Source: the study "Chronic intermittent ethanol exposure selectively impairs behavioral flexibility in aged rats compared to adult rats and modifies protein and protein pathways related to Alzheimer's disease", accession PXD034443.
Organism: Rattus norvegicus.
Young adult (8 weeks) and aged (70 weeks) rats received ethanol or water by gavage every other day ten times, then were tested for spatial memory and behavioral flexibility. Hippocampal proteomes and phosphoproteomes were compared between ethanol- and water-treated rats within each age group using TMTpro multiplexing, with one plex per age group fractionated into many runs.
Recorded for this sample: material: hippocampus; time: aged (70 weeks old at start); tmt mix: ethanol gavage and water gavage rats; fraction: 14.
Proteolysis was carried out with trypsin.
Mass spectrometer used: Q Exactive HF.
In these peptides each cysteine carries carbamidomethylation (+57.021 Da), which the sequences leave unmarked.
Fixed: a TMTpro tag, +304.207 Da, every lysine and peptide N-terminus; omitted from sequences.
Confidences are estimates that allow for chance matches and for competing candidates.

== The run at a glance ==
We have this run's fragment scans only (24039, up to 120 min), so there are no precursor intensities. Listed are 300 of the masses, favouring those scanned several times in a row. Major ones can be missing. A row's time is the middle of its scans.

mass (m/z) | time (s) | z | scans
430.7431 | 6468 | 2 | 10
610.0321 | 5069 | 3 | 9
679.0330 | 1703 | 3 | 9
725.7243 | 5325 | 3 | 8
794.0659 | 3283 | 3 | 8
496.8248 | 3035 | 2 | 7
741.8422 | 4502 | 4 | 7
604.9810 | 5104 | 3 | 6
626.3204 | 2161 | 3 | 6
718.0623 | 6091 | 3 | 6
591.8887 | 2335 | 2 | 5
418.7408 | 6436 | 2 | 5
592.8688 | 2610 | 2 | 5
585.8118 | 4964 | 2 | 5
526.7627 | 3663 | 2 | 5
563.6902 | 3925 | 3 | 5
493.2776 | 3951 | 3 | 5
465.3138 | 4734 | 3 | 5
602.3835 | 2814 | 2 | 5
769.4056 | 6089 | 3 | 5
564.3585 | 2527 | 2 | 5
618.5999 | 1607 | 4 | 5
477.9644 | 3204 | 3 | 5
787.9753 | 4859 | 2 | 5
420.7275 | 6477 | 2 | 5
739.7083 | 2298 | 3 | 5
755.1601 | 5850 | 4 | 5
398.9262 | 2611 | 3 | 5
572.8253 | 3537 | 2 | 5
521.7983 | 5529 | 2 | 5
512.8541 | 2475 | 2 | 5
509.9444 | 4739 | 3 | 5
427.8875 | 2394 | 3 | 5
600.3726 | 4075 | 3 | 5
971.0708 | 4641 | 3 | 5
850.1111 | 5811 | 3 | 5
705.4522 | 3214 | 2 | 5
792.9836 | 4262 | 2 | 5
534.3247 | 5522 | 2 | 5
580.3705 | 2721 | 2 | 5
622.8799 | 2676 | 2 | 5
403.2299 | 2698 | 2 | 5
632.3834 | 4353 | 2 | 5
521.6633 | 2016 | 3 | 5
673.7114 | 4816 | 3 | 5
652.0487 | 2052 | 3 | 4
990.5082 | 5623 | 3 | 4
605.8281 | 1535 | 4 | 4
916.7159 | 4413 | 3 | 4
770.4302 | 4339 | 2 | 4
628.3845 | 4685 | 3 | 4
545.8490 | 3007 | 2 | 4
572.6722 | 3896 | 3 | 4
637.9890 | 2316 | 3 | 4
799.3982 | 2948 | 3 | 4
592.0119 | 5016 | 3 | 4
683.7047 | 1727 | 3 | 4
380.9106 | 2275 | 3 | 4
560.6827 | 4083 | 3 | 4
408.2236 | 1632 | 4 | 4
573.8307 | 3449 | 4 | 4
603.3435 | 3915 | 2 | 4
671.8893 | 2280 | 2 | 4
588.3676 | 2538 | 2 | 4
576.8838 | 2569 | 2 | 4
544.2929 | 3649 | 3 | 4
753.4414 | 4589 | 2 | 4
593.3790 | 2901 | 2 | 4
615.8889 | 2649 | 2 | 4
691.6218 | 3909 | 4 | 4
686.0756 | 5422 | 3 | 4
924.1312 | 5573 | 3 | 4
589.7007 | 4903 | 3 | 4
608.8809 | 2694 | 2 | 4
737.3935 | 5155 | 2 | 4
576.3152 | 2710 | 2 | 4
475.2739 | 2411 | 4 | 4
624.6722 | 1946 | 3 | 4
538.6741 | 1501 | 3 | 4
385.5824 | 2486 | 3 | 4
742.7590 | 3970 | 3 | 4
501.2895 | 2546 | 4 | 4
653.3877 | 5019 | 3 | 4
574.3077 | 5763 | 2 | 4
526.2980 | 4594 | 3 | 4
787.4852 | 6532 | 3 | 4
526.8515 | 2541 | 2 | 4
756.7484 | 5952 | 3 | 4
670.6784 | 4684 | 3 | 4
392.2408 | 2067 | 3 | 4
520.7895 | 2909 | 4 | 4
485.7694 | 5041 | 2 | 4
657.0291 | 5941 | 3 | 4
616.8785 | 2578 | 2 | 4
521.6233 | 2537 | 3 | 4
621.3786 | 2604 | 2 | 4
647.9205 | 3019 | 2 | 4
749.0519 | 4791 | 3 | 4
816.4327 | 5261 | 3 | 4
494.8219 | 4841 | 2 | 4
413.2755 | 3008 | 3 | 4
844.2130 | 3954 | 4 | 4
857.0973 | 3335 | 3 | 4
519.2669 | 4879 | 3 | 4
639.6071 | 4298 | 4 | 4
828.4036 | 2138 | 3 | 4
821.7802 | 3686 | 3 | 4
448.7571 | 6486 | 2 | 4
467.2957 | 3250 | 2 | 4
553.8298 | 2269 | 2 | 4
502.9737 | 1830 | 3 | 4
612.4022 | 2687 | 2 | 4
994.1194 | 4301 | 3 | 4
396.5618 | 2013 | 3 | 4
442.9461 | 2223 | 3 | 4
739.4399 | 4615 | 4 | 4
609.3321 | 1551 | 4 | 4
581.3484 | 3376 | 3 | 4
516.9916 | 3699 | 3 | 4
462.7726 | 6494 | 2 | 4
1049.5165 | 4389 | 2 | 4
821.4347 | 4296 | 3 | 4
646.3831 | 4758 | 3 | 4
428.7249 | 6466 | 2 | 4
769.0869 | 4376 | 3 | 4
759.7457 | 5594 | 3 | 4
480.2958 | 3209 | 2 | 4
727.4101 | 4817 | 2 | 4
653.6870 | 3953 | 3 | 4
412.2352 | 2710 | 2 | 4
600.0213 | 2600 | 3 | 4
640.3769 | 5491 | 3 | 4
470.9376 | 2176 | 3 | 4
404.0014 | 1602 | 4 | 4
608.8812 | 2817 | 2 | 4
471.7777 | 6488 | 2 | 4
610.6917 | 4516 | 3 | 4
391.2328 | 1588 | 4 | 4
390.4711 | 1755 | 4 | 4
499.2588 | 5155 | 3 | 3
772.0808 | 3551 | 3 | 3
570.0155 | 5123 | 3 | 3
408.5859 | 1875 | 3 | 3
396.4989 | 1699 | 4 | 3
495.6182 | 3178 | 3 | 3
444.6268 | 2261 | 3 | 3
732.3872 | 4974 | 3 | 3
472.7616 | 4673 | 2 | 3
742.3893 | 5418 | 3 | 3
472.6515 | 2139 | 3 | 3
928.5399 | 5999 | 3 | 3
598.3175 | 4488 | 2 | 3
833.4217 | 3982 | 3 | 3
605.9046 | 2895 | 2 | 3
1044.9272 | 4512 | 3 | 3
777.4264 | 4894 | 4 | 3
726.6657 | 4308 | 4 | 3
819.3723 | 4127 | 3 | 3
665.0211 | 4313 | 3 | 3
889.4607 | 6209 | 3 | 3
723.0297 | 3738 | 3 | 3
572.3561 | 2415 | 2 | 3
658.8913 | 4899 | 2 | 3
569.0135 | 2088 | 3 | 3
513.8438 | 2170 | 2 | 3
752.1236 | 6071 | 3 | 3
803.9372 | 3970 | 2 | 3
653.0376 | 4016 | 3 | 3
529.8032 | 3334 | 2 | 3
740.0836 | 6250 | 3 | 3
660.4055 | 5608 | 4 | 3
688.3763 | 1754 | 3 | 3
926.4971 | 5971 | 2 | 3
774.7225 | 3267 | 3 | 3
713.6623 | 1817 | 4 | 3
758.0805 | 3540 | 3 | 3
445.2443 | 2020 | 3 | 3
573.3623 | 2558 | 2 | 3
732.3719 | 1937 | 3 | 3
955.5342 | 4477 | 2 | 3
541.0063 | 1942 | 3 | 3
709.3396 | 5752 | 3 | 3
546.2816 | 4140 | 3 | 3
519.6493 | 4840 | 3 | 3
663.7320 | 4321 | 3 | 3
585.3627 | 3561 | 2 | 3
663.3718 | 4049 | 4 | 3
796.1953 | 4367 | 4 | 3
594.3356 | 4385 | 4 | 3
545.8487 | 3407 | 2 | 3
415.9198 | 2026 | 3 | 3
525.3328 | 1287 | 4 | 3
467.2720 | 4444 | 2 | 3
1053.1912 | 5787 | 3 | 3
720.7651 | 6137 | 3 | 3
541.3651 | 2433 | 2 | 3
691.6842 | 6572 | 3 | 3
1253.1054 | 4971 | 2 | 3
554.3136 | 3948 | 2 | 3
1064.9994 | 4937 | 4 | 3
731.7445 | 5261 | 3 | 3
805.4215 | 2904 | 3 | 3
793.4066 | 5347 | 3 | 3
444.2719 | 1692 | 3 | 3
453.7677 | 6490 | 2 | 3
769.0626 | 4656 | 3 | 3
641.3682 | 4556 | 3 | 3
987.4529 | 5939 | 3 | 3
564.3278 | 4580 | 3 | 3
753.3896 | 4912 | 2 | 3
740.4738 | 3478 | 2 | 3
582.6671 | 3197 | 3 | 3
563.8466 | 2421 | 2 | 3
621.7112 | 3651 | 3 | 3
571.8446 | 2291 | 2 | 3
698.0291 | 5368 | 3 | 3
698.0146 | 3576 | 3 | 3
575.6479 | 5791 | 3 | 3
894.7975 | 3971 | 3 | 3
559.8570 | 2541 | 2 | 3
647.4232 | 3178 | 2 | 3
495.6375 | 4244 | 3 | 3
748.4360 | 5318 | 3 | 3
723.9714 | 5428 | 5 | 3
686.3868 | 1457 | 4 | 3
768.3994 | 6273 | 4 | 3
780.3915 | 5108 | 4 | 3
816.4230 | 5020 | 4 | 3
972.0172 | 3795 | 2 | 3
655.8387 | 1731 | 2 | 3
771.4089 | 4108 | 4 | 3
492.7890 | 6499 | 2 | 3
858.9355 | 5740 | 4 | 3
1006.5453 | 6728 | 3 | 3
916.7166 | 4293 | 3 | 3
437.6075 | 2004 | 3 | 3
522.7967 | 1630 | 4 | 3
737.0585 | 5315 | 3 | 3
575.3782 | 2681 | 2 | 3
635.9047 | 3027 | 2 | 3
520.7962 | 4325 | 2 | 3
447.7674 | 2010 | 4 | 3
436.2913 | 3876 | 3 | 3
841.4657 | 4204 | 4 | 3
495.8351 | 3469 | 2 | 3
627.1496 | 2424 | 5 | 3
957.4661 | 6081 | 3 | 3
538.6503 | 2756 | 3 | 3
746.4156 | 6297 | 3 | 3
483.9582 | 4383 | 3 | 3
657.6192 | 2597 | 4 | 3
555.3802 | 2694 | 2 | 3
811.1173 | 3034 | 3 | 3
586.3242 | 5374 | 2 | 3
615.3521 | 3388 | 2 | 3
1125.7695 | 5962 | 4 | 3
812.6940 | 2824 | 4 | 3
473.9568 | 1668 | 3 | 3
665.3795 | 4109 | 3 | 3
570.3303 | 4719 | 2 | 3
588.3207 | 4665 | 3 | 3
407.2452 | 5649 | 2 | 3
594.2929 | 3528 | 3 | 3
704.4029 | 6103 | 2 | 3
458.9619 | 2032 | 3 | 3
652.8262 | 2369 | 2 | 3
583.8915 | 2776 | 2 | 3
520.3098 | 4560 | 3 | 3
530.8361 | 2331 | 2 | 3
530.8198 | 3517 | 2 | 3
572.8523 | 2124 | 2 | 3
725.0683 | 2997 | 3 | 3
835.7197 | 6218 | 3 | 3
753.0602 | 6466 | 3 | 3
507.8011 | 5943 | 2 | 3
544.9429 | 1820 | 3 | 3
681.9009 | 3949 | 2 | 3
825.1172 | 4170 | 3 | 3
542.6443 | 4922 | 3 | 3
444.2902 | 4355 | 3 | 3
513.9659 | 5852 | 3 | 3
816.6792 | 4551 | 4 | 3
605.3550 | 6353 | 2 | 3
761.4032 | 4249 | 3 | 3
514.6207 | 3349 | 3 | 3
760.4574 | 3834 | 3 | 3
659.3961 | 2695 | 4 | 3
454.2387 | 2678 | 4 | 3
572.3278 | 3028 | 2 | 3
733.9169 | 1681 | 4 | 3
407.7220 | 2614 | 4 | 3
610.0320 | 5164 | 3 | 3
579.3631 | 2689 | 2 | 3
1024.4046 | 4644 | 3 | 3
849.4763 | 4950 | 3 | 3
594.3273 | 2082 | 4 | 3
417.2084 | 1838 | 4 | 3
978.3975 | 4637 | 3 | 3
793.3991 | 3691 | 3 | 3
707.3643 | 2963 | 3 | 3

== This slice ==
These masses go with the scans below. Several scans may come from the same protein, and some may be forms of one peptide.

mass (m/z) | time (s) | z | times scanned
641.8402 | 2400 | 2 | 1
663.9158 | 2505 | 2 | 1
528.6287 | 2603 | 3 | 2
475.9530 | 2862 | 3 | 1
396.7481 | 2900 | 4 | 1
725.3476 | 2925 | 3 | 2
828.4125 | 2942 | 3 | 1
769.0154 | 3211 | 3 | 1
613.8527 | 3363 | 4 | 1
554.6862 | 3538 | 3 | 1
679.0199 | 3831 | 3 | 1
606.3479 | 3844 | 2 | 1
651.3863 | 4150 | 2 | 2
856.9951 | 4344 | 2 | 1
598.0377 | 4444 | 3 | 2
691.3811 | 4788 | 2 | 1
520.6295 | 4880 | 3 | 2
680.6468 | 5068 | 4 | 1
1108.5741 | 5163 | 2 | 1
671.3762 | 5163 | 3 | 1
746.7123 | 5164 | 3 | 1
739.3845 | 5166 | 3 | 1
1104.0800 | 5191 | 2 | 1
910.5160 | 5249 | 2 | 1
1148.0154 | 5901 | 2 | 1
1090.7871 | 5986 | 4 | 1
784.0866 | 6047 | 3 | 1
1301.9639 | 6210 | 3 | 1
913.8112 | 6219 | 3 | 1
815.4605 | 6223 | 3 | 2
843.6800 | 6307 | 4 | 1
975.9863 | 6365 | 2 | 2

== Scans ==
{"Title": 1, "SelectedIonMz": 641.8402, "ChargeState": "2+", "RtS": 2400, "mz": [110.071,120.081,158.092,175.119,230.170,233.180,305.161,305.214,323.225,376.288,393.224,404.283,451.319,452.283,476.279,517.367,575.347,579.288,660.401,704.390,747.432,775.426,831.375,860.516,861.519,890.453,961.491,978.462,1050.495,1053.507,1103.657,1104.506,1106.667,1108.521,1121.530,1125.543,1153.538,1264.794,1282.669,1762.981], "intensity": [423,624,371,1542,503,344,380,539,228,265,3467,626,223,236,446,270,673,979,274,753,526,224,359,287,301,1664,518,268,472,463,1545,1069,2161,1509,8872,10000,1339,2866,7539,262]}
Ions assigned: y(1) (175.12) | y(3) (393.22) | y(5) (579.29) | b(2) (476.28) | b(3) (575.35) | b(4) (704.39) | b(5) (775.43) | b(6) (890.45) | b(7) (961.49) | y(1)-NH3 (158.09) | y(2)-NH3 (305.16) | a(5) (747.43) | parent (1282.67) | imm(F) (120.08) | whole tag (305.21)
Putative IDs: {"GNVEADAFR": "99%"}

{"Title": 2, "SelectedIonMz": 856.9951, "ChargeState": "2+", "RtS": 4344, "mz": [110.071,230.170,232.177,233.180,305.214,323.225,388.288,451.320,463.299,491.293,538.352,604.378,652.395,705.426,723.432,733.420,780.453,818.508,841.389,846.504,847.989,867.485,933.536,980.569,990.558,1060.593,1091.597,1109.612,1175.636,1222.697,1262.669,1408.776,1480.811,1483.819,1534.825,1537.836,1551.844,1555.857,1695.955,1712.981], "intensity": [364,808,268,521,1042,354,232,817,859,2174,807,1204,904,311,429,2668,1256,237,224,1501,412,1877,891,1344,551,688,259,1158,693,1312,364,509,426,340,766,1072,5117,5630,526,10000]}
Ions assigned: y(1) (451.32) | y(2) (538.35) | y(3) (652.40) | y(4) (723.43) | y(5) (780.45) | y(6) (867.49) | y(7) (980.57) | y(8) (1109.61) | y(9) (1222.70) | b(1) (491.29) | b(2) (604.38) | b(3) (733.42) | b(4) (846.50) | b(5) (933.54) | b(6) (990.56) | b(8) (1175.64) | b(9) (1262.67) | y(8)-H2O (1091.60) | a(1) (463.30) | a(3) (705.43) | a(4) (818.51) | parent-H2O++ (847.99) | parent (1712.98) | whole tag (305.21)
Putative IDs: {"WLELSGANSK": "99%"}

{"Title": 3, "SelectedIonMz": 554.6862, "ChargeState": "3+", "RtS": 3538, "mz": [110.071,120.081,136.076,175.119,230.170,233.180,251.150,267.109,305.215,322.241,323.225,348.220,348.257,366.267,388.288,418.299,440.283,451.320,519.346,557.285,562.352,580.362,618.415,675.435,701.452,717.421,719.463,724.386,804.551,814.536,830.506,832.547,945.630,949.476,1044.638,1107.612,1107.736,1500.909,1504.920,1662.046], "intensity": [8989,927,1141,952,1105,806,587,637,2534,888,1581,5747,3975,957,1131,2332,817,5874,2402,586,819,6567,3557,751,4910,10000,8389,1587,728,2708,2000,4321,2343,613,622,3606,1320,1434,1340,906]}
Ions assigned: y(1) (451.32) | y(2) (580.36) | y(3) (717.42) | y(4) (830.51) | y(6) (1044.64) | b(1) (418.30) | b(2) (519.35) | b(3) (618.42) | b(4) (719.46) | b(5) (832.55) | b(6) (945.63) | y(2)-H2O (562.35) | b(4)-H2O (701.45) | b(5)-H2O (814.54) | a(5) (804.55) | parent (1662.05) | IH internal (251.15) | HE internal (267.11) | imm(H) (110.07) | whole tag (305.22)
Putative IDs: {"ITVTIIHEK": "99%"}

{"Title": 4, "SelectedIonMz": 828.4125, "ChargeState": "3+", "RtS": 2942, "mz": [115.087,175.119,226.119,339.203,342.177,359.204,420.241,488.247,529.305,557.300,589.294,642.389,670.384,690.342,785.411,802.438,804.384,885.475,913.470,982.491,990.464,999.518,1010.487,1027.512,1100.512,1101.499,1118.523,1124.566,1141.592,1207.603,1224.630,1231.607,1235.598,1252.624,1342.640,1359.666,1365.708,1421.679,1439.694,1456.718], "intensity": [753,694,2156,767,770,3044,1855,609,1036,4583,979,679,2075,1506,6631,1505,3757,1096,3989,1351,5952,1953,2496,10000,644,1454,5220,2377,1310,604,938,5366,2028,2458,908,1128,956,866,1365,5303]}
Ions assigned: y(1) (175.12) | y(3) (359.20) | y(4) (488.25) | y(5) (589.29) | y(6) (690.34) | y(7) (804.38) | y(8) (990.46) | y(9) (1118.52) | y(10) (1231.61) | y(11) (1359.67) | y(12) (1456.72) | b(1) (420.24) | b(2) (557.30) | b(3) (670.38) | b(4) (785.41) | b(5) (913.47) | b(6) (1027.51) | b(7) (1124.57) | b(8) (1252.62) | b(9) (1365.71) | y(3)-NH3 (342.18) | y(9)-H2O (1100.51) | y(9)-NH3 (1101.50) | y(11)-NH3 (1342.64) | y(12)-NH3 (1439.69) | b(6)-NH3 (1010.49) | b(8)-NH3 (1235.60) | a(2) (529.31) | a(3) (642.39) | a(5) (885.48) | a(6) (999.52) | a(8) (1224.63) | PQ internal (226.12) | PQL internal (339.20)
Putative IDs: {"N(+0.98)HLDQNPQLQWNTTEPSR": "99%"}

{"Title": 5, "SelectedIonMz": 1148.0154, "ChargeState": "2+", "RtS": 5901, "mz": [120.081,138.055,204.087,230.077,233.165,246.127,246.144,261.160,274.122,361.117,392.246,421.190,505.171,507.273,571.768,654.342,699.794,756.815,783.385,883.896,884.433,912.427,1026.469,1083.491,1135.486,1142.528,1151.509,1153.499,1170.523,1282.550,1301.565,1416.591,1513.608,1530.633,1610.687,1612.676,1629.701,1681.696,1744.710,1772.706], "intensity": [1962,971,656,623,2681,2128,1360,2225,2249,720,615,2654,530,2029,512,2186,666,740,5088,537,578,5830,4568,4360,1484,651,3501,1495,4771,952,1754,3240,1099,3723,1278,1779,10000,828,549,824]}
Ions assigned: y(2) (246.14) | b(1) (392.25) | b(2) (507.27) | b(3) (654.34) | b(4) (783.39) | b(5) (912.43) | b(6) (1026.47) | b(7) (1083.49) | b(8) (1170.52) | b(9) (1301.57) | b(10) (1416.59) | b(11) (1530.63) | b(12) (1629.70) | b(8)-NH3 (1153.50) | b(11)-NH3 (1513.61) | b(12)-NH3 (1612.68) | b(13)-NH3 (1772.71) | a(5) (884.43) | a(8) (1142.53) | DN internal (230.08) | LF-CO internal (233.17) | CL-CO internal (246.13) | LF internal (261.16) | CL internal (274.12) | MDN internal (361.12) | CLF internal (421.19) | imm(F) (120.08)
Putative IDs: {"SDFEENGSMDNVCLFLN": "99%"}

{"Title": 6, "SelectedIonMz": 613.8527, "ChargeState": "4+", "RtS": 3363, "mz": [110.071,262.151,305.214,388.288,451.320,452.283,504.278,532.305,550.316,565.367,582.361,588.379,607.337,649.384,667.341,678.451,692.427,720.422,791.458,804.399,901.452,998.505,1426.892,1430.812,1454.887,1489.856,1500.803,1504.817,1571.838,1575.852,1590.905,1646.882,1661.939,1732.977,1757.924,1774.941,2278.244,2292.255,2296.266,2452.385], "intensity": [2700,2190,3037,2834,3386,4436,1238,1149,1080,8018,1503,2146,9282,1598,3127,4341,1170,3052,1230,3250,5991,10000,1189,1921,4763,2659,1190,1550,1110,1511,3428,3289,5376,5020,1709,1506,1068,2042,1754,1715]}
Ions assigned: y(2) (262.15) | y(4) (504.28) | y(5) (667.34) | y(6) (804.40) | y(7) (901.45) | y(8) (998.51) | y(9) (1430.81) | y(11) (1646.88) | y(12) (1774.94) | b(1) (452.28) | b(2) (565.37) | b(3) (678.45) | b(7) (1454.89) | y(12)-NH3 (1757.92) | a(7) (1426.89) | parent (2452.39) | SEK internal (649.38) | imm(H) (110.07) | whole tag (305.21)
Putative IDs: {"FIIQSEKPPHYLESR": "99%"}

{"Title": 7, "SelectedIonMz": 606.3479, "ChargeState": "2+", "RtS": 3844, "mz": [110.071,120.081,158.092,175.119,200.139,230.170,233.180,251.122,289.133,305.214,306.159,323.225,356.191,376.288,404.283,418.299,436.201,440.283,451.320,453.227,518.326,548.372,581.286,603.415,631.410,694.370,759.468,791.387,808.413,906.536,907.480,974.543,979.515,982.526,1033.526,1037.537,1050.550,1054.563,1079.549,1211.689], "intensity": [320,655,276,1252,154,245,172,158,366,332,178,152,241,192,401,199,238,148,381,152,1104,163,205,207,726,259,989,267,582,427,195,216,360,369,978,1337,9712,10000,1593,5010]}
Ions assigned: y(1) (175.12) | y(2) (306.16) | y(3) (453.23) | y(4) (581.29) | y(5) (694.37) | y(6) (808.41) | b(1) (404.28) | b(2) (518.33) | b(3) (631.41) | b(4) (759.47) | b(5) (906.54) | y(1)-NH3 (158.09) | y(2)-NH3 (289.13) | y(3)-NH3 (436.20) | y(6)-NH3 (791.39) | a(1) (376.29) | a(3) (603.42) | parent (1211.69) | NIQ internal (356.19) | imm(F) (120.08) | whole tag (305.21)
Putative IDs: {"VNIQFMR": "99%"}

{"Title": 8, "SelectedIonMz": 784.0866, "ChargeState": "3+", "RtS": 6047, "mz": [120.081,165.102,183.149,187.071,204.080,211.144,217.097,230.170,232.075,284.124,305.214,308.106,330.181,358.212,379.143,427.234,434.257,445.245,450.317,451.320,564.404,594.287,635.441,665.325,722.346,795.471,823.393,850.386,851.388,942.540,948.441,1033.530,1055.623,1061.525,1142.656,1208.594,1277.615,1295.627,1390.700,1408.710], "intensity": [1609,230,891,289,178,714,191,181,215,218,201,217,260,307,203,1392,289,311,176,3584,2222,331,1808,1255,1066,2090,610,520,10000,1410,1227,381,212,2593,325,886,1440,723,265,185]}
Ions assigned: y(1) (451.32) | y(2) (564.40) | y(3) (635.44) | y(4) (795.47) | y(5) (942.54) | y(6) (1055.62) | y(7) (1142.66) | b(1) (434.26) | b(2) (594.29) | b(3) (665.33) | b(4) (722.35) | b(5) (851.39) | b(6) (948.44) | b(7) (1061.53) | b(8) (1208.59) | b(9) (1295.63) | b(10) (1408.71) | b(9)-H2O (1277.62) | b(10)-H2O (1390.70) | a(5) (823.39) | a(7) (1033.53) | PL-CO internal (183.15) | GE internal (187.07) | CA-CO internal (204.08) | PL internal (211.14) | CA internal (232.08) | GEP internal (284.12) | FC internal (308.11) | PLF internal (358.21) | FCA internal (379.14) | PLFS internal (445.25) | imm(F) (120.08) | whole tag (305.21)
Putative IDs: {"ECAGEPLFSLFCAIK": "99%"}

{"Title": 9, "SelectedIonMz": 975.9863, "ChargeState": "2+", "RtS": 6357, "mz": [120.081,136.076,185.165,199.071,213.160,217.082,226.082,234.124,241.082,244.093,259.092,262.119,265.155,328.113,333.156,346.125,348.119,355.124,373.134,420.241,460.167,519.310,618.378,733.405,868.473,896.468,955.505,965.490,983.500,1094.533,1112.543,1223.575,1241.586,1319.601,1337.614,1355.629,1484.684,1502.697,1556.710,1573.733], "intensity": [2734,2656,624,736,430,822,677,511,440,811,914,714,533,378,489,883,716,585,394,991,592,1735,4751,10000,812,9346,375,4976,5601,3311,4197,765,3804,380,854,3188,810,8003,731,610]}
Ions assigned: y(2) (265.16) | b(1) (420.24) | b(2) (519.31) | b(3) (618.38) | b(4) (733.41) | b(5) (896.47) | b(6) (983.50) | b(7) (1112.54) | b(8) (1241.59) | b(9) (1355.63) | b(10) (1502.70) | b(11) (1573.73) | b(6)-H2O (965.49) | b(7)-H2O (1094.53) | b(8)-H2O (1223.58) | b(9)-H2O (1337.61) | b(10)-H2O (1484.68) | b(11)-NH3 (1556.71) | a(5) (868.47) | a(6) (955.51) | IV-CO internal (185.17) | SE-H2O internal (199.07) | IV internal (213.16) | SE internal (217.08) | EN-H2O internal (226.08) | NF-CO internal (234.12) | EE-H2O internal (241.08) | EN internal (244.09) | EE internal (259.09) | NF internal (262.12) | SEE-H2O internal (328.11) | NFA internal (333.16) | SEE internal (346.13) | EEN-H2O internal (355.12) | EEN internal (373.13) | SEEN internal (460.17) | imm(F) (120.08) | imm(Y) (136.08)
Putative IDs: {"DVVDYSEENFAIVF": "99%"}

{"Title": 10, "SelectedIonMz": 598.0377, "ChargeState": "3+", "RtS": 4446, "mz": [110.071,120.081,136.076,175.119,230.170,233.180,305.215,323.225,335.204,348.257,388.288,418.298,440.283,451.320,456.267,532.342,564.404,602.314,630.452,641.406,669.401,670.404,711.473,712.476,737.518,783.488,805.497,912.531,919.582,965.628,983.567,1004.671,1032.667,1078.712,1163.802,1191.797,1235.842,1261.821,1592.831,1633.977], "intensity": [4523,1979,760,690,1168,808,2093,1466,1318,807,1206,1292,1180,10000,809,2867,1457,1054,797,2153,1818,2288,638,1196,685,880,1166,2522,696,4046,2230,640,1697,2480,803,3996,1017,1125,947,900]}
Ions assigned: y(1) (451.32) | y(2) (564.40) | y(3) (711.47) | b(3) (532.34) | b(4) (669.40) | b(4)++ (335.20) | b(6)++ (456.27) | a(4) (641.41) | imm(H) (110.07) | imm(F) (120.08) | whole tag (305.22)
Putative IDs: {"GIGHIEAVFLK": "95%"}

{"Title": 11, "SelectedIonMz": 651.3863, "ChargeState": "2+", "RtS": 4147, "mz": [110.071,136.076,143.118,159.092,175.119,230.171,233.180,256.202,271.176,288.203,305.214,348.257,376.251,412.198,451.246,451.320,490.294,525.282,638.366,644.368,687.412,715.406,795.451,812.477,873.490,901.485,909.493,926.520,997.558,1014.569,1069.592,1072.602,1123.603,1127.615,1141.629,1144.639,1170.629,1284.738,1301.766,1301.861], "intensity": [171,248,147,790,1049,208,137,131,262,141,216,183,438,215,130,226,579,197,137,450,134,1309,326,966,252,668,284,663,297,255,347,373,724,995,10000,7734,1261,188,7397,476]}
Ions assigned: y(1) (175.12) | y(2) (288.20) | y(7) (812.48) | y(8) (926.52) | b(1) (376.25) | b(2) (490.29) | b(4) (644.37) | b(5) (715.41) | b(6) (901.49) | b(7) (1014.57) | y(2)-NH3 (271.18) | y(7)-NH3 (795.45) | y(8)-NH3 (909.49) | a(1) (348.26) | a(5) (687.41) | a(6) (873.49) | parent (1301.77) | PGAW internal (412.20) | PGAWI internal (525.28) | PGAWIL internal (638.37) | imm(W) (159.09) | whole tag (305.21)
Putative IDs: {"ANPGAWILR": "99%"}

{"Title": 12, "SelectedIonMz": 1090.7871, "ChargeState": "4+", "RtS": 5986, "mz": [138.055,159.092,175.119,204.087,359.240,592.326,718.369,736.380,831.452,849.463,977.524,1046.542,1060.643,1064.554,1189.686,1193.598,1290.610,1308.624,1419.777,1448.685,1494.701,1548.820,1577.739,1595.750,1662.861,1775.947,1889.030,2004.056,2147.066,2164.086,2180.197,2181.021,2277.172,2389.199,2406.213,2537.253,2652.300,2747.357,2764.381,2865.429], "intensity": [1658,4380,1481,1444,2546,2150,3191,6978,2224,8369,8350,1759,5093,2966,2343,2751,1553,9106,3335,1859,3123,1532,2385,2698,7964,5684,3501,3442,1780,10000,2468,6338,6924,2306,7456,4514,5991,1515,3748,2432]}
Ions assigned: y(1) (175.12) | y(3) (359.24) | y(7) (1060.64) | y(8) (1189.69) | y(10) (1419.78) | y(11) (1548.82) | y(12) (1662.86) | y(13) (1775.95) | y(14) (1889.03) | y(15) (2004.06) | y(16) (2164.09) | y(17) (2277.17) | y(18) (2406.21) | y(19) (2537.25) | y(21) (2764.38) | y(22) (2865.43) | b(3) (592.33) | b(5) (736.38) | b(6) (849.46) | b(7) (977.52) | b(8) (1064.55) | b(9) (1193.60) | b(10) (1308.62) | b(11) (1494.70) | b(12) (1595.75) | y(16)-NH3 (2147.07) | y(18)-NH3 (2389.20) | y(21)-NH3 (2747.36) | b(5)-H2O (718.37) | b(6)-H2O (831.45) | b(8)-H2O (1046.54) | b(10)-H2O (1290.61) | b(12)-H2O (1577.74) | imm(W) (159.09)
Putative IDs: {"ATDGSLQSEDWTLNMEICDIINETEEGPKDAIR via the M+1 peak": "98%"}

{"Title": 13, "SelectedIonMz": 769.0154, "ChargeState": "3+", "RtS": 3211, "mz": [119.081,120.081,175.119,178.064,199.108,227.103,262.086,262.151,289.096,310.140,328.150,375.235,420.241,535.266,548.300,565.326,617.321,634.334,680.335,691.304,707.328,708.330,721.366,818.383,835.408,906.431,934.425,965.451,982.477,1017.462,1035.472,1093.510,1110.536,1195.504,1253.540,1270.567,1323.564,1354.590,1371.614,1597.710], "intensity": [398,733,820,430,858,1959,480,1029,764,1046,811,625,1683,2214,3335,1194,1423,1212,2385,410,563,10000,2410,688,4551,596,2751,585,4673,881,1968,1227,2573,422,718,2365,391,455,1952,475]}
Ions assigned: y(1) (175.12) | y(2) (262.15) | y(3) (375.24) | y(4) (535.27) | y(5) (634.33) | y(6) (721.37) | y(7) (835.41) | y(8) (982.48) | y(9) (1110.54) | y(10) (1270.57) | y(11) (1371.61) | y(13) (1597.71) | b(1) (420.24) | b(2) (548.30) | b(3) (708.33) | b(5) (934.43) | b(6) (1035.47) | b(7) (1195.50) | b(8) (1323.56) | y(7)-NH3 (818.38) | y(8)-NH3 (965.45) | y(9)-NH3 (1093.51) | y(10)-NH3 (1253.54) | y(11)-NH3 (1354.59) | b(3)-NH3 (691.30) | b(6)-H2O (1017.46) | a(3) (680.34) | a(5) (906.43) | PE-CO internal (199.11) | PE internal (227.10) | TC internal (262.09) | QC internal (289.10) | PET-H2O internal (310.14) | PET internal (328.15) | imm(F) (120.08)
Putative IDs: {"DQCPETCQFNSVCLSR": "99%"}

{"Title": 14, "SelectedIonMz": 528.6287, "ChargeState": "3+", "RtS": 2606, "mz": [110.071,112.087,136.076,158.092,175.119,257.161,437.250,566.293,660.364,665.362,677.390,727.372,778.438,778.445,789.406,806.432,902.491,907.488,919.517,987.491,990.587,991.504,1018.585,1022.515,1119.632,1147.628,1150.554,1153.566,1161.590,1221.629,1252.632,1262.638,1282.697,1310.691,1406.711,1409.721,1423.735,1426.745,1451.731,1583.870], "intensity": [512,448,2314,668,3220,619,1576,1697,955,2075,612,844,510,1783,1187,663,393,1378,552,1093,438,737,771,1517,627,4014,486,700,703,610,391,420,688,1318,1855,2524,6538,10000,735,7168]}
Ions assigned: y(1) (175.12) | y(3) (437.25) | y(4) (566.29) | y(5) (665.36) | y(6) (778.45) | y(7) (907.49) | y(8) (1022.52) | b(3) (677.39) | b(4) (806.43) | b(5) (919.52) | b(6) (1018.59) | b(7) (1147.63) | b(8) (1310.69) | y(1)-NH3 (158.09) | y(2)-NH3 (257.16) | y(9)-NH3 (1161.59) | b(3)-NH3 (660.36) | b(4)-NH3 (789.41) | b(5)-NH3 (902.49) | a(4) (778.44) | a(6) (990.59) | a(7) (1119.63) | a(8) (1282.70) | parent (1583.87) | imm(R-NH3) (112.09) | imm(Y) (136.08)
Putative IDs: {"TRDELVEYVR": "99%"}

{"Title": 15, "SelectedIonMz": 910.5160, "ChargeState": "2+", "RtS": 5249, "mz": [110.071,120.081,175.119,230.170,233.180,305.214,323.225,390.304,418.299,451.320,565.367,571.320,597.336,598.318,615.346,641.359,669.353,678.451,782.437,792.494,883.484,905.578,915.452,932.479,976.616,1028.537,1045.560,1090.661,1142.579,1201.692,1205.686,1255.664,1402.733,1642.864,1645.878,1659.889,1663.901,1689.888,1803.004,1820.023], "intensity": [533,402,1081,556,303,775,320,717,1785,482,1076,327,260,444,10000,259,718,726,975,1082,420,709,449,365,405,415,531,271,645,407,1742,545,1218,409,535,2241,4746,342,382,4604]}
Ions assigned: y(1) (175.12) | y(5) (615.35) | y(8) (915.45) | y(9) (1028.54) | y(10) (1142.58) | y(11) (1255.66) | y(12) (1402.73) | b(1) (418.30) | b(2) (565.37) | b(3) (678.45) | b(4) (792.49) | b(5) (905.58) | b(6) (976.62) | b(7) (1090.66) | b(8) (1205.69) | y(5)-H2O (597.34) | y(5)-NH3 (598.32) | a(1) (390.30) | parent (1820.02) | imm(F) (120.08) | whole tag (305.21)
Putative IDs: {"LFLNLANDPTIER": "99%"}

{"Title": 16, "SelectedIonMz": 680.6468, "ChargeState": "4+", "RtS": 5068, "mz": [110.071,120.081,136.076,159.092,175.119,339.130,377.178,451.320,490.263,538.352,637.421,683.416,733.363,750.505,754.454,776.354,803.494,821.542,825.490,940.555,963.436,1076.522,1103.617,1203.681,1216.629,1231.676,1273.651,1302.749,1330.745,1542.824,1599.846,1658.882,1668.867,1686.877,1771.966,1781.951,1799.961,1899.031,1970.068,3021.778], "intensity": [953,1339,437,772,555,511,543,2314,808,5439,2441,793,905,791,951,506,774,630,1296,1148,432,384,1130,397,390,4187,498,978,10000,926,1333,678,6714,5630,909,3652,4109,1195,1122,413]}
Ions assigned: y(1) (451.32) | y(2) (538.35) | y(3) (637.42) | y(4) (750.51) | y(5) (821.54) | b(5) (803.49) | b(6) (940.56) | b(7) (1103.62) | b(8) (1231.68) | b(9) (1330.75) | b(11) (1542.82) | b(12) (1599.85) | b(13) (1686.88) | b(14) (1799.96) | b(15) (1899.03) | b(16) (1970.07) | b(13)-H2O (1668.87) | b(14)-H2O (1781.95) | a(8) (1203.68) | a(9) (1302.75) | a(13) (1658.88) | a(14) (1771.97) | imm(H) (110.07) | imm(Y) (136.08)
Putative IDs: {"LNTVAHYQVPDGSLVALVSK": "99%"}

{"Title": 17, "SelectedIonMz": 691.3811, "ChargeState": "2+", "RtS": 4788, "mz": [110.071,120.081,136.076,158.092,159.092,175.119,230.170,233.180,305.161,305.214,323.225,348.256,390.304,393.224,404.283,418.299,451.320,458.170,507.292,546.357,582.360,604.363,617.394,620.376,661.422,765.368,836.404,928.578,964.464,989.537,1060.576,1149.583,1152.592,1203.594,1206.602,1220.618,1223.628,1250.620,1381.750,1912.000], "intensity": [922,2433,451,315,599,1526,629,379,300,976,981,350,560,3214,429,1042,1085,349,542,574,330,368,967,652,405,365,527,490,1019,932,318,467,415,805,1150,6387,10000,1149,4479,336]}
Ions assigned: y(1) (175.12) | y(3) (393.22) | y(6) (765.37) | y(7) (836.40) | y(8) (964.46) | b(1) (418.30) | b(2) (546.36) | b(3) (617.39) | b(6) (989.54) | b(7) (1060.58) | y(1)-NH3 (158.09) | y(2)-NH3 (305.16) | a(1) (390.30) | parent (1381.75) | imm(F) (120.08) | imm(W) (159.09) | whole tag (305.21)
Putative IDs: {"IQAWADAFR": "99%"}

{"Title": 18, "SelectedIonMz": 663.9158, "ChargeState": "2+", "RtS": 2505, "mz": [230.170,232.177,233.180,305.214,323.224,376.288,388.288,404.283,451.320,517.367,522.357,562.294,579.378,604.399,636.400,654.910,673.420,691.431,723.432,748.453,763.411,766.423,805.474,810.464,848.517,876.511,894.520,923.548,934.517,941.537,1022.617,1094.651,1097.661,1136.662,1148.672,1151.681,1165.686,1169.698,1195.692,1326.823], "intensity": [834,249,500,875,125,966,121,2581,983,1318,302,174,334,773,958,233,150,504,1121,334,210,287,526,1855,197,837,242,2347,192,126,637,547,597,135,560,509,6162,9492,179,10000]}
Ions assigned: y(1) (451.32) | y(2) (522.36) | y(3) (579.38) | y(4) (636.40) | y(5) (723.43) | y(6) (810.46) | y(7) (923.55) | b(1) (404.28) | b(2) (517.37) | b(3) (604.40) | b(4) (691.43) | b(5) (748.45) | b(6) (805.47) | b(7) (876.51) | b(4)-H2O (673.42) | a(1) (376.29) | a(7) (848.52) | parent-H2O++ (654.91) | parent (1326.82) | whole tag (305.21)
Putative IDs: {"VLSSGGAK": "99%"}

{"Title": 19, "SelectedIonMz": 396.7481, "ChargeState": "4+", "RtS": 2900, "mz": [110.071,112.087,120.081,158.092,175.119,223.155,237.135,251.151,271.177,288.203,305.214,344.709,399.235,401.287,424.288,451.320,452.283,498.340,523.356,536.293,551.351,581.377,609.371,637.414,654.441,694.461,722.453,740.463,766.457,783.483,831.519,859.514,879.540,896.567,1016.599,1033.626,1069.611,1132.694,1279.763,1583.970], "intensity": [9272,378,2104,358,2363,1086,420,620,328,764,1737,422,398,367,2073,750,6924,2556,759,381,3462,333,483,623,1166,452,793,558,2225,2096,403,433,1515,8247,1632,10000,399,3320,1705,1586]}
Ions assigned: y(1) (175.12) | y(2) (288.20) | y(3) (401.29) | y(4) (498.34) | y(5) (654.44) | y(6) (783.48) | y(7) (896.57) | y(8) (1033.63) | y(9) (1132.69) | b(1) (452.28) | b(2) (551.35) | b(3)++ (344.71) | y(1)-NH3 (158.09) | y(2)-NH3 (271.18) | y(5)-NH3 (637.41) | y(6)-NH3 (766.46) | y(7)-NH3 (879.54) | y(8)-NH3 (1016.60) | b(6)-NH3 (1069.61) | a(1) (424.29) | a(2) (523.36) | parent (1583.97) | HI-CO internal (223.16) | VH internal (237.14) | HI internal (251.15) | IER internal (399.24) | HIER internal (536.29) | imm(H) (110.07) | imm(R-NH3) (112.09) | imm(F) (120.08) | whole tag (305.21)
Putative IDs: {"FVHIERPILR": "99%"}

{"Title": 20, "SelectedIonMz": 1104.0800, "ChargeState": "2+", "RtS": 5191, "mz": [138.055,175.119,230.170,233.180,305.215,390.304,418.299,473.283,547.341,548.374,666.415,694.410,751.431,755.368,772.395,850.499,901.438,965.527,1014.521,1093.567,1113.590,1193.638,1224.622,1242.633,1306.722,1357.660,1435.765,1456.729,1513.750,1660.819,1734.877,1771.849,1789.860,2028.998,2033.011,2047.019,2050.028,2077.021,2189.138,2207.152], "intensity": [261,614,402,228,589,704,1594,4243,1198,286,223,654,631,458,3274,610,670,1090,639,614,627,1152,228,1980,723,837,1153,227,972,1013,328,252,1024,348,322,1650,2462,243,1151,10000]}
Ions assigned: y(1) (175.12) | y(4) (473.28) | y(7) (772.40) | y(8) (901.44) | y(9) (1014.52) | y(10) (1113.59) | y(11) (1242.63) | y(12) (1357.66) | y(13) (1456.73) | y(14) (1513.75) | y(15) (1660.82) | y(16) (1789.86) | b(1) (418.30) | b(2) (547.34) | b(3) (694.41) | b(4) (751.43) | b(5) (850.50) | b(6) (965.53) | b(8) (1193.64) | b(9) (1306.72) | b(10) (1435.77) | b(13) (1734.88) | y(7)-NH3 (755.37) | y(11)-H2O (1224.62) | y(16)-H2O (1771.85) | a(1) (390.30) | a(3) (666.42) | parent (2207.15) | whole tag (305.22)
Putative IDs: {"IEFGVDEVIEPSDGLQR": "99%"}

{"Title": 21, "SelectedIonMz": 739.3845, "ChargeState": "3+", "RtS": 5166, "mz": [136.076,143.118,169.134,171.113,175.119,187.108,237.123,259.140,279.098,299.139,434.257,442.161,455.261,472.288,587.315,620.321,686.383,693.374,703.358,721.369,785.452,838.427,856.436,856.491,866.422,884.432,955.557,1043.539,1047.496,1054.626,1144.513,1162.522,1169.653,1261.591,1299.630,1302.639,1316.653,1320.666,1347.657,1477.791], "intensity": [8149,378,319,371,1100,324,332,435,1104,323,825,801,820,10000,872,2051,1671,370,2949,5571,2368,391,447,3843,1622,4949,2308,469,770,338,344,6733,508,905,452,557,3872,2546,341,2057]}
Ions assigned: y(1) (175.12) | y(4) (472.29) | y(5) (587.32) | y(6) (686.38) | y(7) (785.45) | y(8) (856.49) | y(9) (955.56) | y(10) (1054.63) | y(11) (1169.65) | b(1) (434.26) | b(3) (620.32) | b(4) (721.37) | b(5) (884.43) | b(6) (1047.50) | b(7) (1162.52) | b(8) (1261.59) | y(2)-NH3 (259.14) | y(4)-NH3 (455.26) | b(4)-H2O (703.36) | b(5)-H2O (866.42) | b(7)-H2O (1144.51) | a(4) (693.37) | a(5) (856.44) | VA-CO internal (143.12) | VA internal (171.11) | YD internal (279.10) | YYD internal (442.16) | imm(Y) (136.08)
Putative IDs: {"EGETYYDVVAVVDPVTR": "99%"}

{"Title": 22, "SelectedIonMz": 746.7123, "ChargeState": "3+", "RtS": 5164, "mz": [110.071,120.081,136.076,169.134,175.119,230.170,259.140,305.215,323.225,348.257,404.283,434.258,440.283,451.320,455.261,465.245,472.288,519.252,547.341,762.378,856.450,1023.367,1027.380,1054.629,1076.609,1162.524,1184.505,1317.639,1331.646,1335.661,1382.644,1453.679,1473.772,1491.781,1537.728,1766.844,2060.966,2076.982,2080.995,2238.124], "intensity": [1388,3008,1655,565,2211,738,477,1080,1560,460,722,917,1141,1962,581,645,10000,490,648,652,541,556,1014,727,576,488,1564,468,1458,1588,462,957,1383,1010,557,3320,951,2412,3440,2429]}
Ions assigned: y(1) (175.12) | y(4) (472.29) | y(10) (1054.63) | b(1) (434.26) | b(7) (1184.51) | b(9) (1382.64) | b(10) (1453.68) | b(13) (1766.84) | y(2)-NH3 (259.14) | y(4)-NH3 (455.26) | parent (2238.12) | imm(Y) (136.08) | whole tag (305.22)
Putative IDs: {"EGETYYDVVAVVDPVTR, carrying a sodium ion in place of a proton (+21.982 Da) at an undetermined site": "40%"}

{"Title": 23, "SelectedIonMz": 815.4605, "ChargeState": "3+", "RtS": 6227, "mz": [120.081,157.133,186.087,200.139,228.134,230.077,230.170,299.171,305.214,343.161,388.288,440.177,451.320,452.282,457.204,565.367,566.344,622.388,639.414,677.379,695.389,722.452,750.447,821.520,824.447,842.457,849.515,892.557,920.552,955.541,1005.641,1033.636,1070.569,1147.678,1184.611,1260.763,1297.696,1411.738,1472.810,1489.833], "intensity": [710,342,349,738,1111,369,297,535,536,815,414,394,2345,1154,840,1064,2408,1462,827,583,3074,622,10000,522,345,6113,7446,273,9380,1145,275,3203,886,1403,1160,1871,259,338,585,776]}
Ions assigned: y(1) (451.32) | y(2) (566.34) | y(3) (695.39) | y(4) (842.46) | y(5) (955.54) | y(6) (1070.57) | y(7) (1184.61) | y(8) (1297.70) | y(9) (1411.74) | b(1) (452.28) | b(2) (565.37) | b(3) (622.39) | b(4) (750.45) | b(5) (849.52) | b(6) (920.55) | b(7) (1033.64) | b(8) (1147.68) | b(9) (1260.76) | b(11) (1489.83) | y(3)-H2O (677.38) | y(4)-H2O (824.45) | b(11)-NH3 (1472.81) | a(4) (722.45) | a(5) (821.52) | a(6) (892.56) | a(7) (1005.64) | GQ internal (186.09) | QV-CO internal (200.14) | QV internal (228.13) | ND internal (230.08) | LGQ internal (299.17) | LND internal (343.16) | NLND internal (457.20) | imm(F) (120.08) | whole tag (305.21)
Putative IDs: {"FLGQVAINLNDIFEDK": "99%"}

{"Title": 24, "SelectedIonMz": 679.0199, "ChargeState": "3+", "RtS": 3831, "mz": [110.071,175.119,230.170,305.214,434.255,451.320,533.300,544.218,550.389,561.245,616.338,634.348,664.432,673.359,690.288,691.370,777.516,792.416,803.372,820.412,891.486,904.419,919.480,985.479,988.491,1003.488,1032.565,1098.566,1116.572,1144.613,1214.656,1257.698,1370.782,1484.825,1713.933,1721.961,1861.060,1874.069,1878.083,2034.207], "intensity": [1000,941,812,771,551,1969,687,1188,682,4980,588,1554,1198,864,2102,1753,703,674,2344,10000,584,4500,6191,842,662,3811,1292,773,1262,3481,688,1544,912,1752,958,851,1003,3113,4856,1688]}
Ions assigned: y(1) (175.12) | y(4) (561.25) | y(5) (690.29) | y(6) (803.37) | y(7) (904.42) | y(8) (1003.49) | y(9) (1116.57) | b(2) (533.30) | b(3) (634.35) | b(4) (691.37) | b(5) (820.41) | b(6) (919.48) | b(7) (1032.57) | y(4)-NH3 (544.22) | y(8)-H2O (985.48) | y(9)-H2O (1098.57) | b(3)-H2O (616.34) | b(4)-H2O (673.36) | a(5) (792.42) | a(6) (891.49) | whole tag (305.21)
Putative IDs: {"NNTGEVIVTLEPCER": "99%"}

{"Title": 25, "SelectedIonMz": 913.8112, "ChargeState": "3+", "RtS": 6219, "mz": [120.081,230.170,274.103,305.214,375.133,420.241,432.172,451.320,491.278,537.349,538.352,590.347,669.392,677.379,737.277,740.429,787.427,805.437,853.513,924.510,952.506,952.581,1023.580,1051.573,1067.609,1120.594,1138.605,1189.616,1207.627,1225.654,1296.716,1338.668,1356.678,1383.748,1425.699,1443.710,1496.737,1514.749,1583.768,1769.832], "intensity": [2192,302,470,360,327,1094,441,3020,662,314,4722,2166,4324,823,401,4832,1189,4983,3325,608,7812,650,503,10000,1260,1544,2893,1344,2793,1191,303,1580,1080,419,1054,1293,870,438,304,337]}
Ions assigned: y(1) (451.32) | y(2) (538.35) | y(3) (669.39) | y(4) (740.43) | y(5) (853.51) | y(6) (952.58) | y(7) (1067.61) | y(10) (1296.72) | y(11) (1383.75) | b(1) (420.24) | b(2) (491.28) | b(3) (590.35) | b(4) (677.38) | b(5) (805.44) | b(6) (952.51) | b(7) (1051.57) | b(8) (1138.61) | b(10) (1356.68) | b(11) (1443.71) | b(12) (1514.75) | b(5)-H2O (787.43) | b(8)-H2O (1120.59) | b(9)-H2O (1207.63) | b(10)-H2O (1338.67) | b(11)-H2O (1425.70) | b(12)-H2O (1496.74) | b(13)-H2O (1583.77) | b(15)-H2O (1769.83) | a(6) (924.51) | a(7) (1023.58) | SAD internal (274.10) | imm(F) (120.08) | whole tag (305.21)
Putative IDs: {"N(+0.98)AVSQFVSSMSASADVLAMSK": "99%"}

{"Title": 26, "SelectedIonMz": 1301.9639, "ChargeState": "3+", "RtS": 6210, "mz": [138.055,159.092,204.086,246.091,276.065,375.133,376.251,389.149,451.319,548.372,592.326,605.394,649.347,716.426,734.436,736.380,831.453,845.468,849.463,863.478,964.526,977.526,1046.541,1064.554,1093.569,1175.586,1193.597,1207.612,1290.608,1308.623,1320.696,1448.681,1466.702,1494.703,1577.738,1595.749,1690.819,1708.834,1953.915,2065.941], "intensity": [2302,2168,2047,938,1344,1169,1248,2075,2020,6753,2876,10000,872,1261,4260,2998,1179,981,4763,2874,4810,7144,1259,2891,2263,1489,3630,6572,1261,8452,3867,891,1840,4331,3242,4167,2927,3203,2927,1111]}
Ions assigned: y(1) (451.32) | y(2) (548.37) | y(3) (605.39) | y(4) (734.44) | y(5) (863.48) | y(6) (964.53) | y(7) (1093.57) | y(8) (1207.61) | y(9) (1320.70) | b(1) (376.25) | b(3) (592.33) | b(4) (649.35) | b(5) (736.38) | b(6) (849.46) | b(7) (977.53) | b(8) (1064.55) | b(9) (1193.60) | b(10) (1308.62) | b(11) (1494.70) | b(12) (1595.75) | b(13) (1708.83) | b(15) (1953.92) | y(4)-H2O (716.43) | y(5)-H2O (845.47) | b(6)-H2O (831.45) | b(8)-H2O (1046.54) | b(9)-H2O (1175.59) | b(10)-H2O (1290.61) | b(12)-H2O (1577.74) | b(13)-H2O (1690.82) | b(16)-NH3 (2065.94) | a(11) (1466.70) | NM internal (246.09) | CD internal (276.07) | NME internal (375.13) | ICD internal (389.15) | imm(W) (159.09)
Putative IDs: {"ATDGSLQSEDWTLNMEICDIINETEEGPK": "99%"}

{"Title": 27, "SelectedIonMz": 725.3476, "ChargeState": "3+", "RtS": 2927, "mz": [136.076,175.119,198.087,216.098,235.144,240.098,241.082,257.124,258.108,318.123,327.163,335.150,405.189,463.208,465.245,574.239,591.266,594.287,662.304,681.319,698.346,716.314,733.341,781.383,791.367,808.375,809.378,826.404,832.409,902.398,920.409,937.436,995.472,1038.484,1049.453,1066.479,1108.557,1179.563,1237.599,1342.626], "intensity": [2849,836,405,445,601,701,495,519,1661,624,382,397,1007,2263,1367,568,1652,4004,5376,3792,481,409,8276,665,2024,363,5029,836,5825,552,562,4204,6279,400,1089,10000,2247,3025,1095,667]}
Ions assigned: y(1) (175.12) | y(2) (335.15) | y(4) (463.21) | y(5) (591.27) | y(6) (662.30) | y(7) (733.34) | y(8) (832.41) | y(9) (995.47) | y(10) (1108.56) | y(11) (1237.60) | b(1) (465.25) | b(2) (594.29) | b(3) (681.32) | b(4) (809.38) | b(5) (937.44) | b(6) (1066.48) | b(7) (1179.56) | b(8) (1342.63) | y(2)-NH3 (318.12) | y(5)-NH3 (574.24) | y(7)-NH3 (716.31) | b(4)-H2O (791.37) | b(5)-NH3 (920.41) | b(6)-NH3 (1049.45) | a(4) (781.38) | a(6) (1038.48) | SQ-H2O internal (198.09) | SQ internal (216.10) | QE-H2O internal (240.10) | QQ internal (257.12) | QE internal (258.11) | imm(Y) (136.08)
Putative IDs: {"CESQQELYVAAQGACR": "99%"}

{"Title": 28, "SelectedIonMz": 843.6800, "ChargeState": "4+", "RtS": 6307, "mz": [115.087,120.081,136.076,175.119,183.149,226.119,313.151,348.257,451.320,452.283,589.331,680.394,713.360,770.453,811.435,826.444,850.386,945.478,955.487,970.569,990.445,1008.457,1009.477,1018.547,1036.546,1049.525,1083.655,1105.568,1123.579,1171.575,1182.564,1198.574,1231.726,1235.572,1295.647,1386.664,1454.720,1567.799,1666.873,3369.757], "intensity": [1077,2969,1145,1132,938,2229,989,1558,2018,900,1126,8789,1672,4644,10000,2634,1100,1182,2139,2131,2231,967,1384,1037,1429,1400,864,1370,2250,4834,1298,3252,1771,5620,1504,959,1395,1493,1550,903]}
Ions assigned: y(1) (175.12) | y(5) (589.33) | y(8) (1009.48) | y(10) (1235.57) | b(1) (452.28) | b(3) (680.39) | b(4) (811.44) | b(6) (1036.55) | b(7) (1123.58) | y(8)-CH4SO (945.48) | y(10)-CH4SO (1171.58) | y(12)-CH4SO (1386.66) | b(7)-H2O (1105.57) | PQ internal (226.12) | PQS internal (313.15) | imm(F) (120.08)
Putative IDs: {"FLDMPQSPLFTLNLNTPESWM(+15.99)VESVR": "90%"}

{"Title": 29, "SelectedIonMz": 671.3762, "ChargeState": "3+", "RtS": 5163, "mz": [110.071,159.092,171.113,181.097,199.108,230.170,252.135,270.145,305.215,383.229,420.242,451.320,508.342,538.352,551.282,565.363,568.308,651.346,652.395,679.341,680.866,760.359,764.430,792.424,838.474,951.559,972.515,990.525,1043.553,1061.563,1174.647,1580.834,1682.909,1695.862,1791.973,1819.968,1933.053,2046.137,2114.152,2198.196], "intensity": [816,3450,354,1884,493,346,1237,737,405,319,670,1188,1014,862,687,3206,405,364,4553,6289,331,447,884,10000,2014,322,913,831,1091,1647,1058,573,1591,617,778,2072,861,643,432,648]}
Ions assigned: y(1) (451.32) | y(2) (508.34) | y(3) (565.36) | y(4) (652.40) | y(5) (838.47) | y(6) (951.56) | b(1) (420.24) | b(2) (551.28) | b(3) (679.34) | b(4) (792.42) | b(6) (990.53) | b(7) (1061.56) | b(8) (1174.65) | b(6)-H2O (972.52) | b(7)-H2O (1043.55) | a(3) (651.35) | a(4) (764.43) | PT-CO internal (171.11) | PT-H2O internal (181.10) | PT internal (199.11) | PTA-H2O internal (252.14) | PTA internal (270.15) | LPTA internal (383.23) | imm(W) (159.09) | whole tag (305.22)
Putative IDs: {"DMQLPTALWSGGK": "99%"}

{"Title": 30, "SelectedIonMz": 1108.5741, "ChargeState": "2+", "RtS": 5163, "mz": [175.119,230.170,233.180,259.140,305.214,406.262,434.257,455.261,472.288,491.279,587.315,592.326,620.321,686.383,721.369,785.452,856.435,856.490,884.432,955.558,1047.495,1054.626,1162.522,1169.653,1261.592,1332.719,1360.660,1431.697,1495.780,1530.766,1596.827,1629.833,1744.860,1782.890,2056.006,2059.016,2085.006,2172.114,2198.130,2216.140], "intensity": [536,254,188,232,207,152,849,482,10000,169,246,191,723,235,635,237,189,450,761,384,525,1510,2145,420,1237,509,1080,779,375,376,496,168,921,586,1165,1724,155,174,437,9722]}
Same neutral mass as scan 21, in a different charge state and at about the same time. Recurring here: scan 21's y(4), y(5), y(6), y(7), y(8), y(9), y(10) and y(11).
Ions assigned: y(1) (175.12) | y(4) (472.29) | y(5) (587.32) | y(6) (686.38) | y(7) (785.45) | y(8) (856.49) | y(9) (955.56) | y(10) (1054.63) | y(11) (1169.65) | y(12) (1332.72) | y(13) (1495.78) | y(14) (1596.83) | y(16) (1782.89) | b(1) (434.26) | b(2) (491.28) | b(3) (620.32) | b(4) (721.37) | b(5) (884.43) | b(6) (1047.50) | b(7) (1162.52) | b(8) (1261.59) | b(9) (1360.66) | b(10) (1431.70) | b(11) (1530.77) | b(12) (1629.83) | b(13) (1744.86) | y(2)-NH3 (259.14) | y(4)-NH3 (455.26) | a(1) (406.26) | a(3) (592.33) | a(5) (856.44) | parent (2216.14) | whole tag (305.21)
Putative IDs: {"EGETYYDVVAVVDPVTR": "99%"}

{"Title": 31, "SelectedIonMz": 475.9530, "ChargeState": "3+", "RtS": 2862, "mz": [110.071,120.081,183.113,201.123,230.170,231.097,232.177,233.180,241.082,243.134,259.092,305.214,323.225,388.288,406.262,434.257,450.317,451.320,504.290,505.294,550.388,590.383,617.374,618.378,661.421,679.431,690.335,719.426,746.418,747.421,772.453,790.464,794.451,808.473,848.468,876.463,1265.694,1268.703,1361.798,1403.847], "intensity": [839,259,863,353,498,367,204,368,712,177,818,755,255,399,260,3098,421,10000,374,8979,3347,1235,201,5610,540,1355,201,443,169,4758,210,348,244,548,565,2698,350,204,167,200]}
Ions assigned: y(1) (451.32) | y(2) (550.39) | y(3) (679.43) | y(4) (808.47) | b(1) (434.26) | b(2) (505.29) | b(3) (618.38) | b(4) (747.42) | b(5) (876.46) | y(3)-H2O (661.42) | y(4)-H2O (790.46) | a(1) (406.26) | a(3) (590.38) | a(4) (719.43) | a(5) (848.47) | EE-CO internal (231.10) | EE-H2O internal (241.08) | IE internal (243.13) | EE internal (259.09) | whole tag (305.21)
Putative IDs: {"EAIEEVK": "99%"}

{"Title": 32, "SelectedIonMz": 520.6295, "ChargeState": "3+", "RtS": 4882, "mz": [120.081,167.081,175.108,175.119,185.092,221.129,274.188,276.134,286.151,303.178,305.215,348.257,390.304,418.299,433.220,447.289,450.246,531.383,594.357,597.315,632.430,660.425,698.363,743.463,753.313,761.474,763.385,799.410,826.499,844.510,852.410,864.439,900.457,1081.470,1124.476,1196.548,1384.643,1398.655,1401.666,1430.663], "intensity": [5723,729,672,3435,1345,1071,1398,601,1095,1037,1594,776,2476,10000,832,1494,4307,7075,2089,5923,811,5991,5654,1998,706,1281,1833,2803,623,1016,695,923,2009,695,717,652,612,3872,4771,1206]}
Ions assigned: y(1) (175.12) | y(2) (303.18) | y(3) (450.25) | y(4) (597.32) | y(5) (698.36) | y(6) (799.41) | y(7) (900.46) | b(1) (418.30) | b(2) (531.38) | b(3) (660.43) | b(4) (761.47) | y(2)-NH3 (286.15) | y(3)-NH3 (433.22) | b(4)-H2O (743.46) | b(5)-H2O (844.51) | a(1) (390.30) | a(3) (632.43) | FQ internal (276.13) | imm(F) (120.08) | whole tag (305.22)
Putative IDs: {"ILETTTFFQR": "99%"}

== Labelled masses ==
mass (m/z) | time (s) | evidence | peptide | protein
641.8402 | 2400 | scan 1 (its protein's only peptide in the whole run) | GNVEADAFR | Fbxo22 (rests on one peptide)
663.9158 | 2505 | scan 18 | VLSSGGAK | Agrn
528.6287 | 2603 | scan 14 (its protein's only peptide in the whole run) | TRDELVEYVR | Ccdc91 (rests on one peptide)
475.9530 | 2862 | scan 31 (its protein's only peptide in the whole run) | EAIEEVK | Apba1 (rests on one peptide)
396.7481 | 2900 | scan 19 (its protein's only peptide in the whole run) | FVHIERPILR | Dnpep (rests on one peptide)
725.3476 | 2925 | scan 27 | CESQQELYVAAQGACR | Agrn
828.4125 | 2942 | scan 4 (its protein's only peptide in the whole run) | N(+0.98)HLDQNPQLQWNTTEPSR | Gabbr2 (rests on one peptide)
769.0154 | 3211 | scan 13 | DQCPETCQFNSVCLSR | Agrn
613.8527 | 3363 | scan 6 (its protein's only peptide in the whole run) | FIIQSEKPPHYLESR | Ide (rests on one peptide)
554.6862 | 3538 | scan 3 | ITVTIIHEK | Kif1b
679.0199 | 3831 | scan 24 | NNTGEVIVTLEPCER | Kif1b
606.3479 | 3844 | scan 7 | VNIQFMR | Rab11fip2
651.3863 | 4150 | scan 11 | ANPGAWILR | Uggt1
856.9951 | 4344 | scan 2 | WLELSGANSK | Plxna4
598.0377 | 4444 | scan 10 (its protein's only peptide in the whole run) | GIGHIEAVFLK | Kcnk4 (rests on one peptide)
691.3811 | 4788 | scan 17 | IQAWADAFR | Tom1l2
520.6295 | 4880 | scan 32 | ILETTTFFQR | Uggt1
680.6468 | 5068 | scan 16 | LNTVAHYQVPDGSLVALVSK | Plxna4
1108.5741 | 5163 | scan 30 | EGETYYDVVAVVDPVTR | Uggt1
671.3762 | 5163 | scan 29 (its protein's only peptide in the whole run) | DMQLPTALWSGGK | Lipa (rests on one peptide)
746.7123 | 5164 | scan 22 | EGETYYDVVAVVDPVTR with a sodium ion in place of a proton (+21.982 Da) (unlocalised) (only a guess) | Uggt1, if the peptide is right
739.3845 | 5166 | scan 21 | EGETYYDVVAVVDPVTR | Uggt1
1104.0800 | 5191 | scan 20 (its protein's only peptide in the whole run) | IEFGVDEVIEPSDGLQR | Usp10 (rests on one peptide)
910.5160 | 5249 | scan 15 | LFLNLANDPTIER | Atp6v1b2
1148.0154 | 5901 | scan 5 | SDFEENGSMDNVCLFLN | Atp6v1b2
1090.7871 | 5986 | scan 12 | ATDGSLQSEDWTLNMEICDIINETEEGPKDAIR via the M+1 peak | Tom1l2
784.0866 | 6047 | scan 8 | ECAGEPLFSLFCAIK | Plxna4
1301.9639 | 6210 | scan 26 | ATDGSLQSEDWTLNMEICDIINETEEGPK | Tom1l2
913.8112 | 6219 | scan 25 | N(+0.98)AVSQFVSSMSASADVLAMSK | Uqcrfs1
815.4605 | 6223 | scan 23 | FLGQVAINLNDIFEDK | Rab11fip2
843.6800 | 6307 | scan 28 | FLDMPQSPLFTLNLNTPESWM(+15.99)VESVR | Uggt1
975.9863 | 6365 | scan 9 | DVVDYSEENFAIVF | Atp6v1b2

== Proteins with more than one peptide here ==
- Scans 2, 8 and 16: 3 peptides of Plexin-A4 (Plxna4, D3ZES7). These scans cover residues 844-853, 1451-1465 and 1580-1599 of its 1893 residues.
- Scans 3 and 24: 2 peptides of Kinesin-like protein KIF1B (Kif1b, O88658). These scans cover residues 588-602 and 1294-1302 of its 1816 residues.
- Scans 5, 9 and 15: 3 peptides of V-type proton ATPase subunit B, brain isoform (Atp6v1b2, P62815). These scans cover residues 218-231 and 246-271 of its 511 residues.
- Scans 7 and 23: 2 peptides of Rab11 family-interacting protein 2 (Rab11fip2, A0A8I6A8W0). These scans cover residues 97-112 and 138-144 of its 557 residues.
- Scans 11, 21, 28, 30 and 32: 4 peptides of UDP-glucose:glycoprotein glucosyltransferase 1 (Uggt1, Q9JLA3). These scans cover residues 659-668, 982-998, 1061-1086 and 1158-1166 of its 1551 residues. Scan 22 may belong here too.
- Scans 12, 17 and 26: 3 peptides of Target of myb1 like 2 membrane trafficking protein (Tom1l2, A0A8I5ZP70). These scans cover residues 20-52 and 121-129 of its 528 residues.
- Scans 13, 18 and 27: 3 peptides of Agrin (Agrn, P25304). These scans cover residues 288-303, 631-646 and 1496-1503 of its 1959 residues.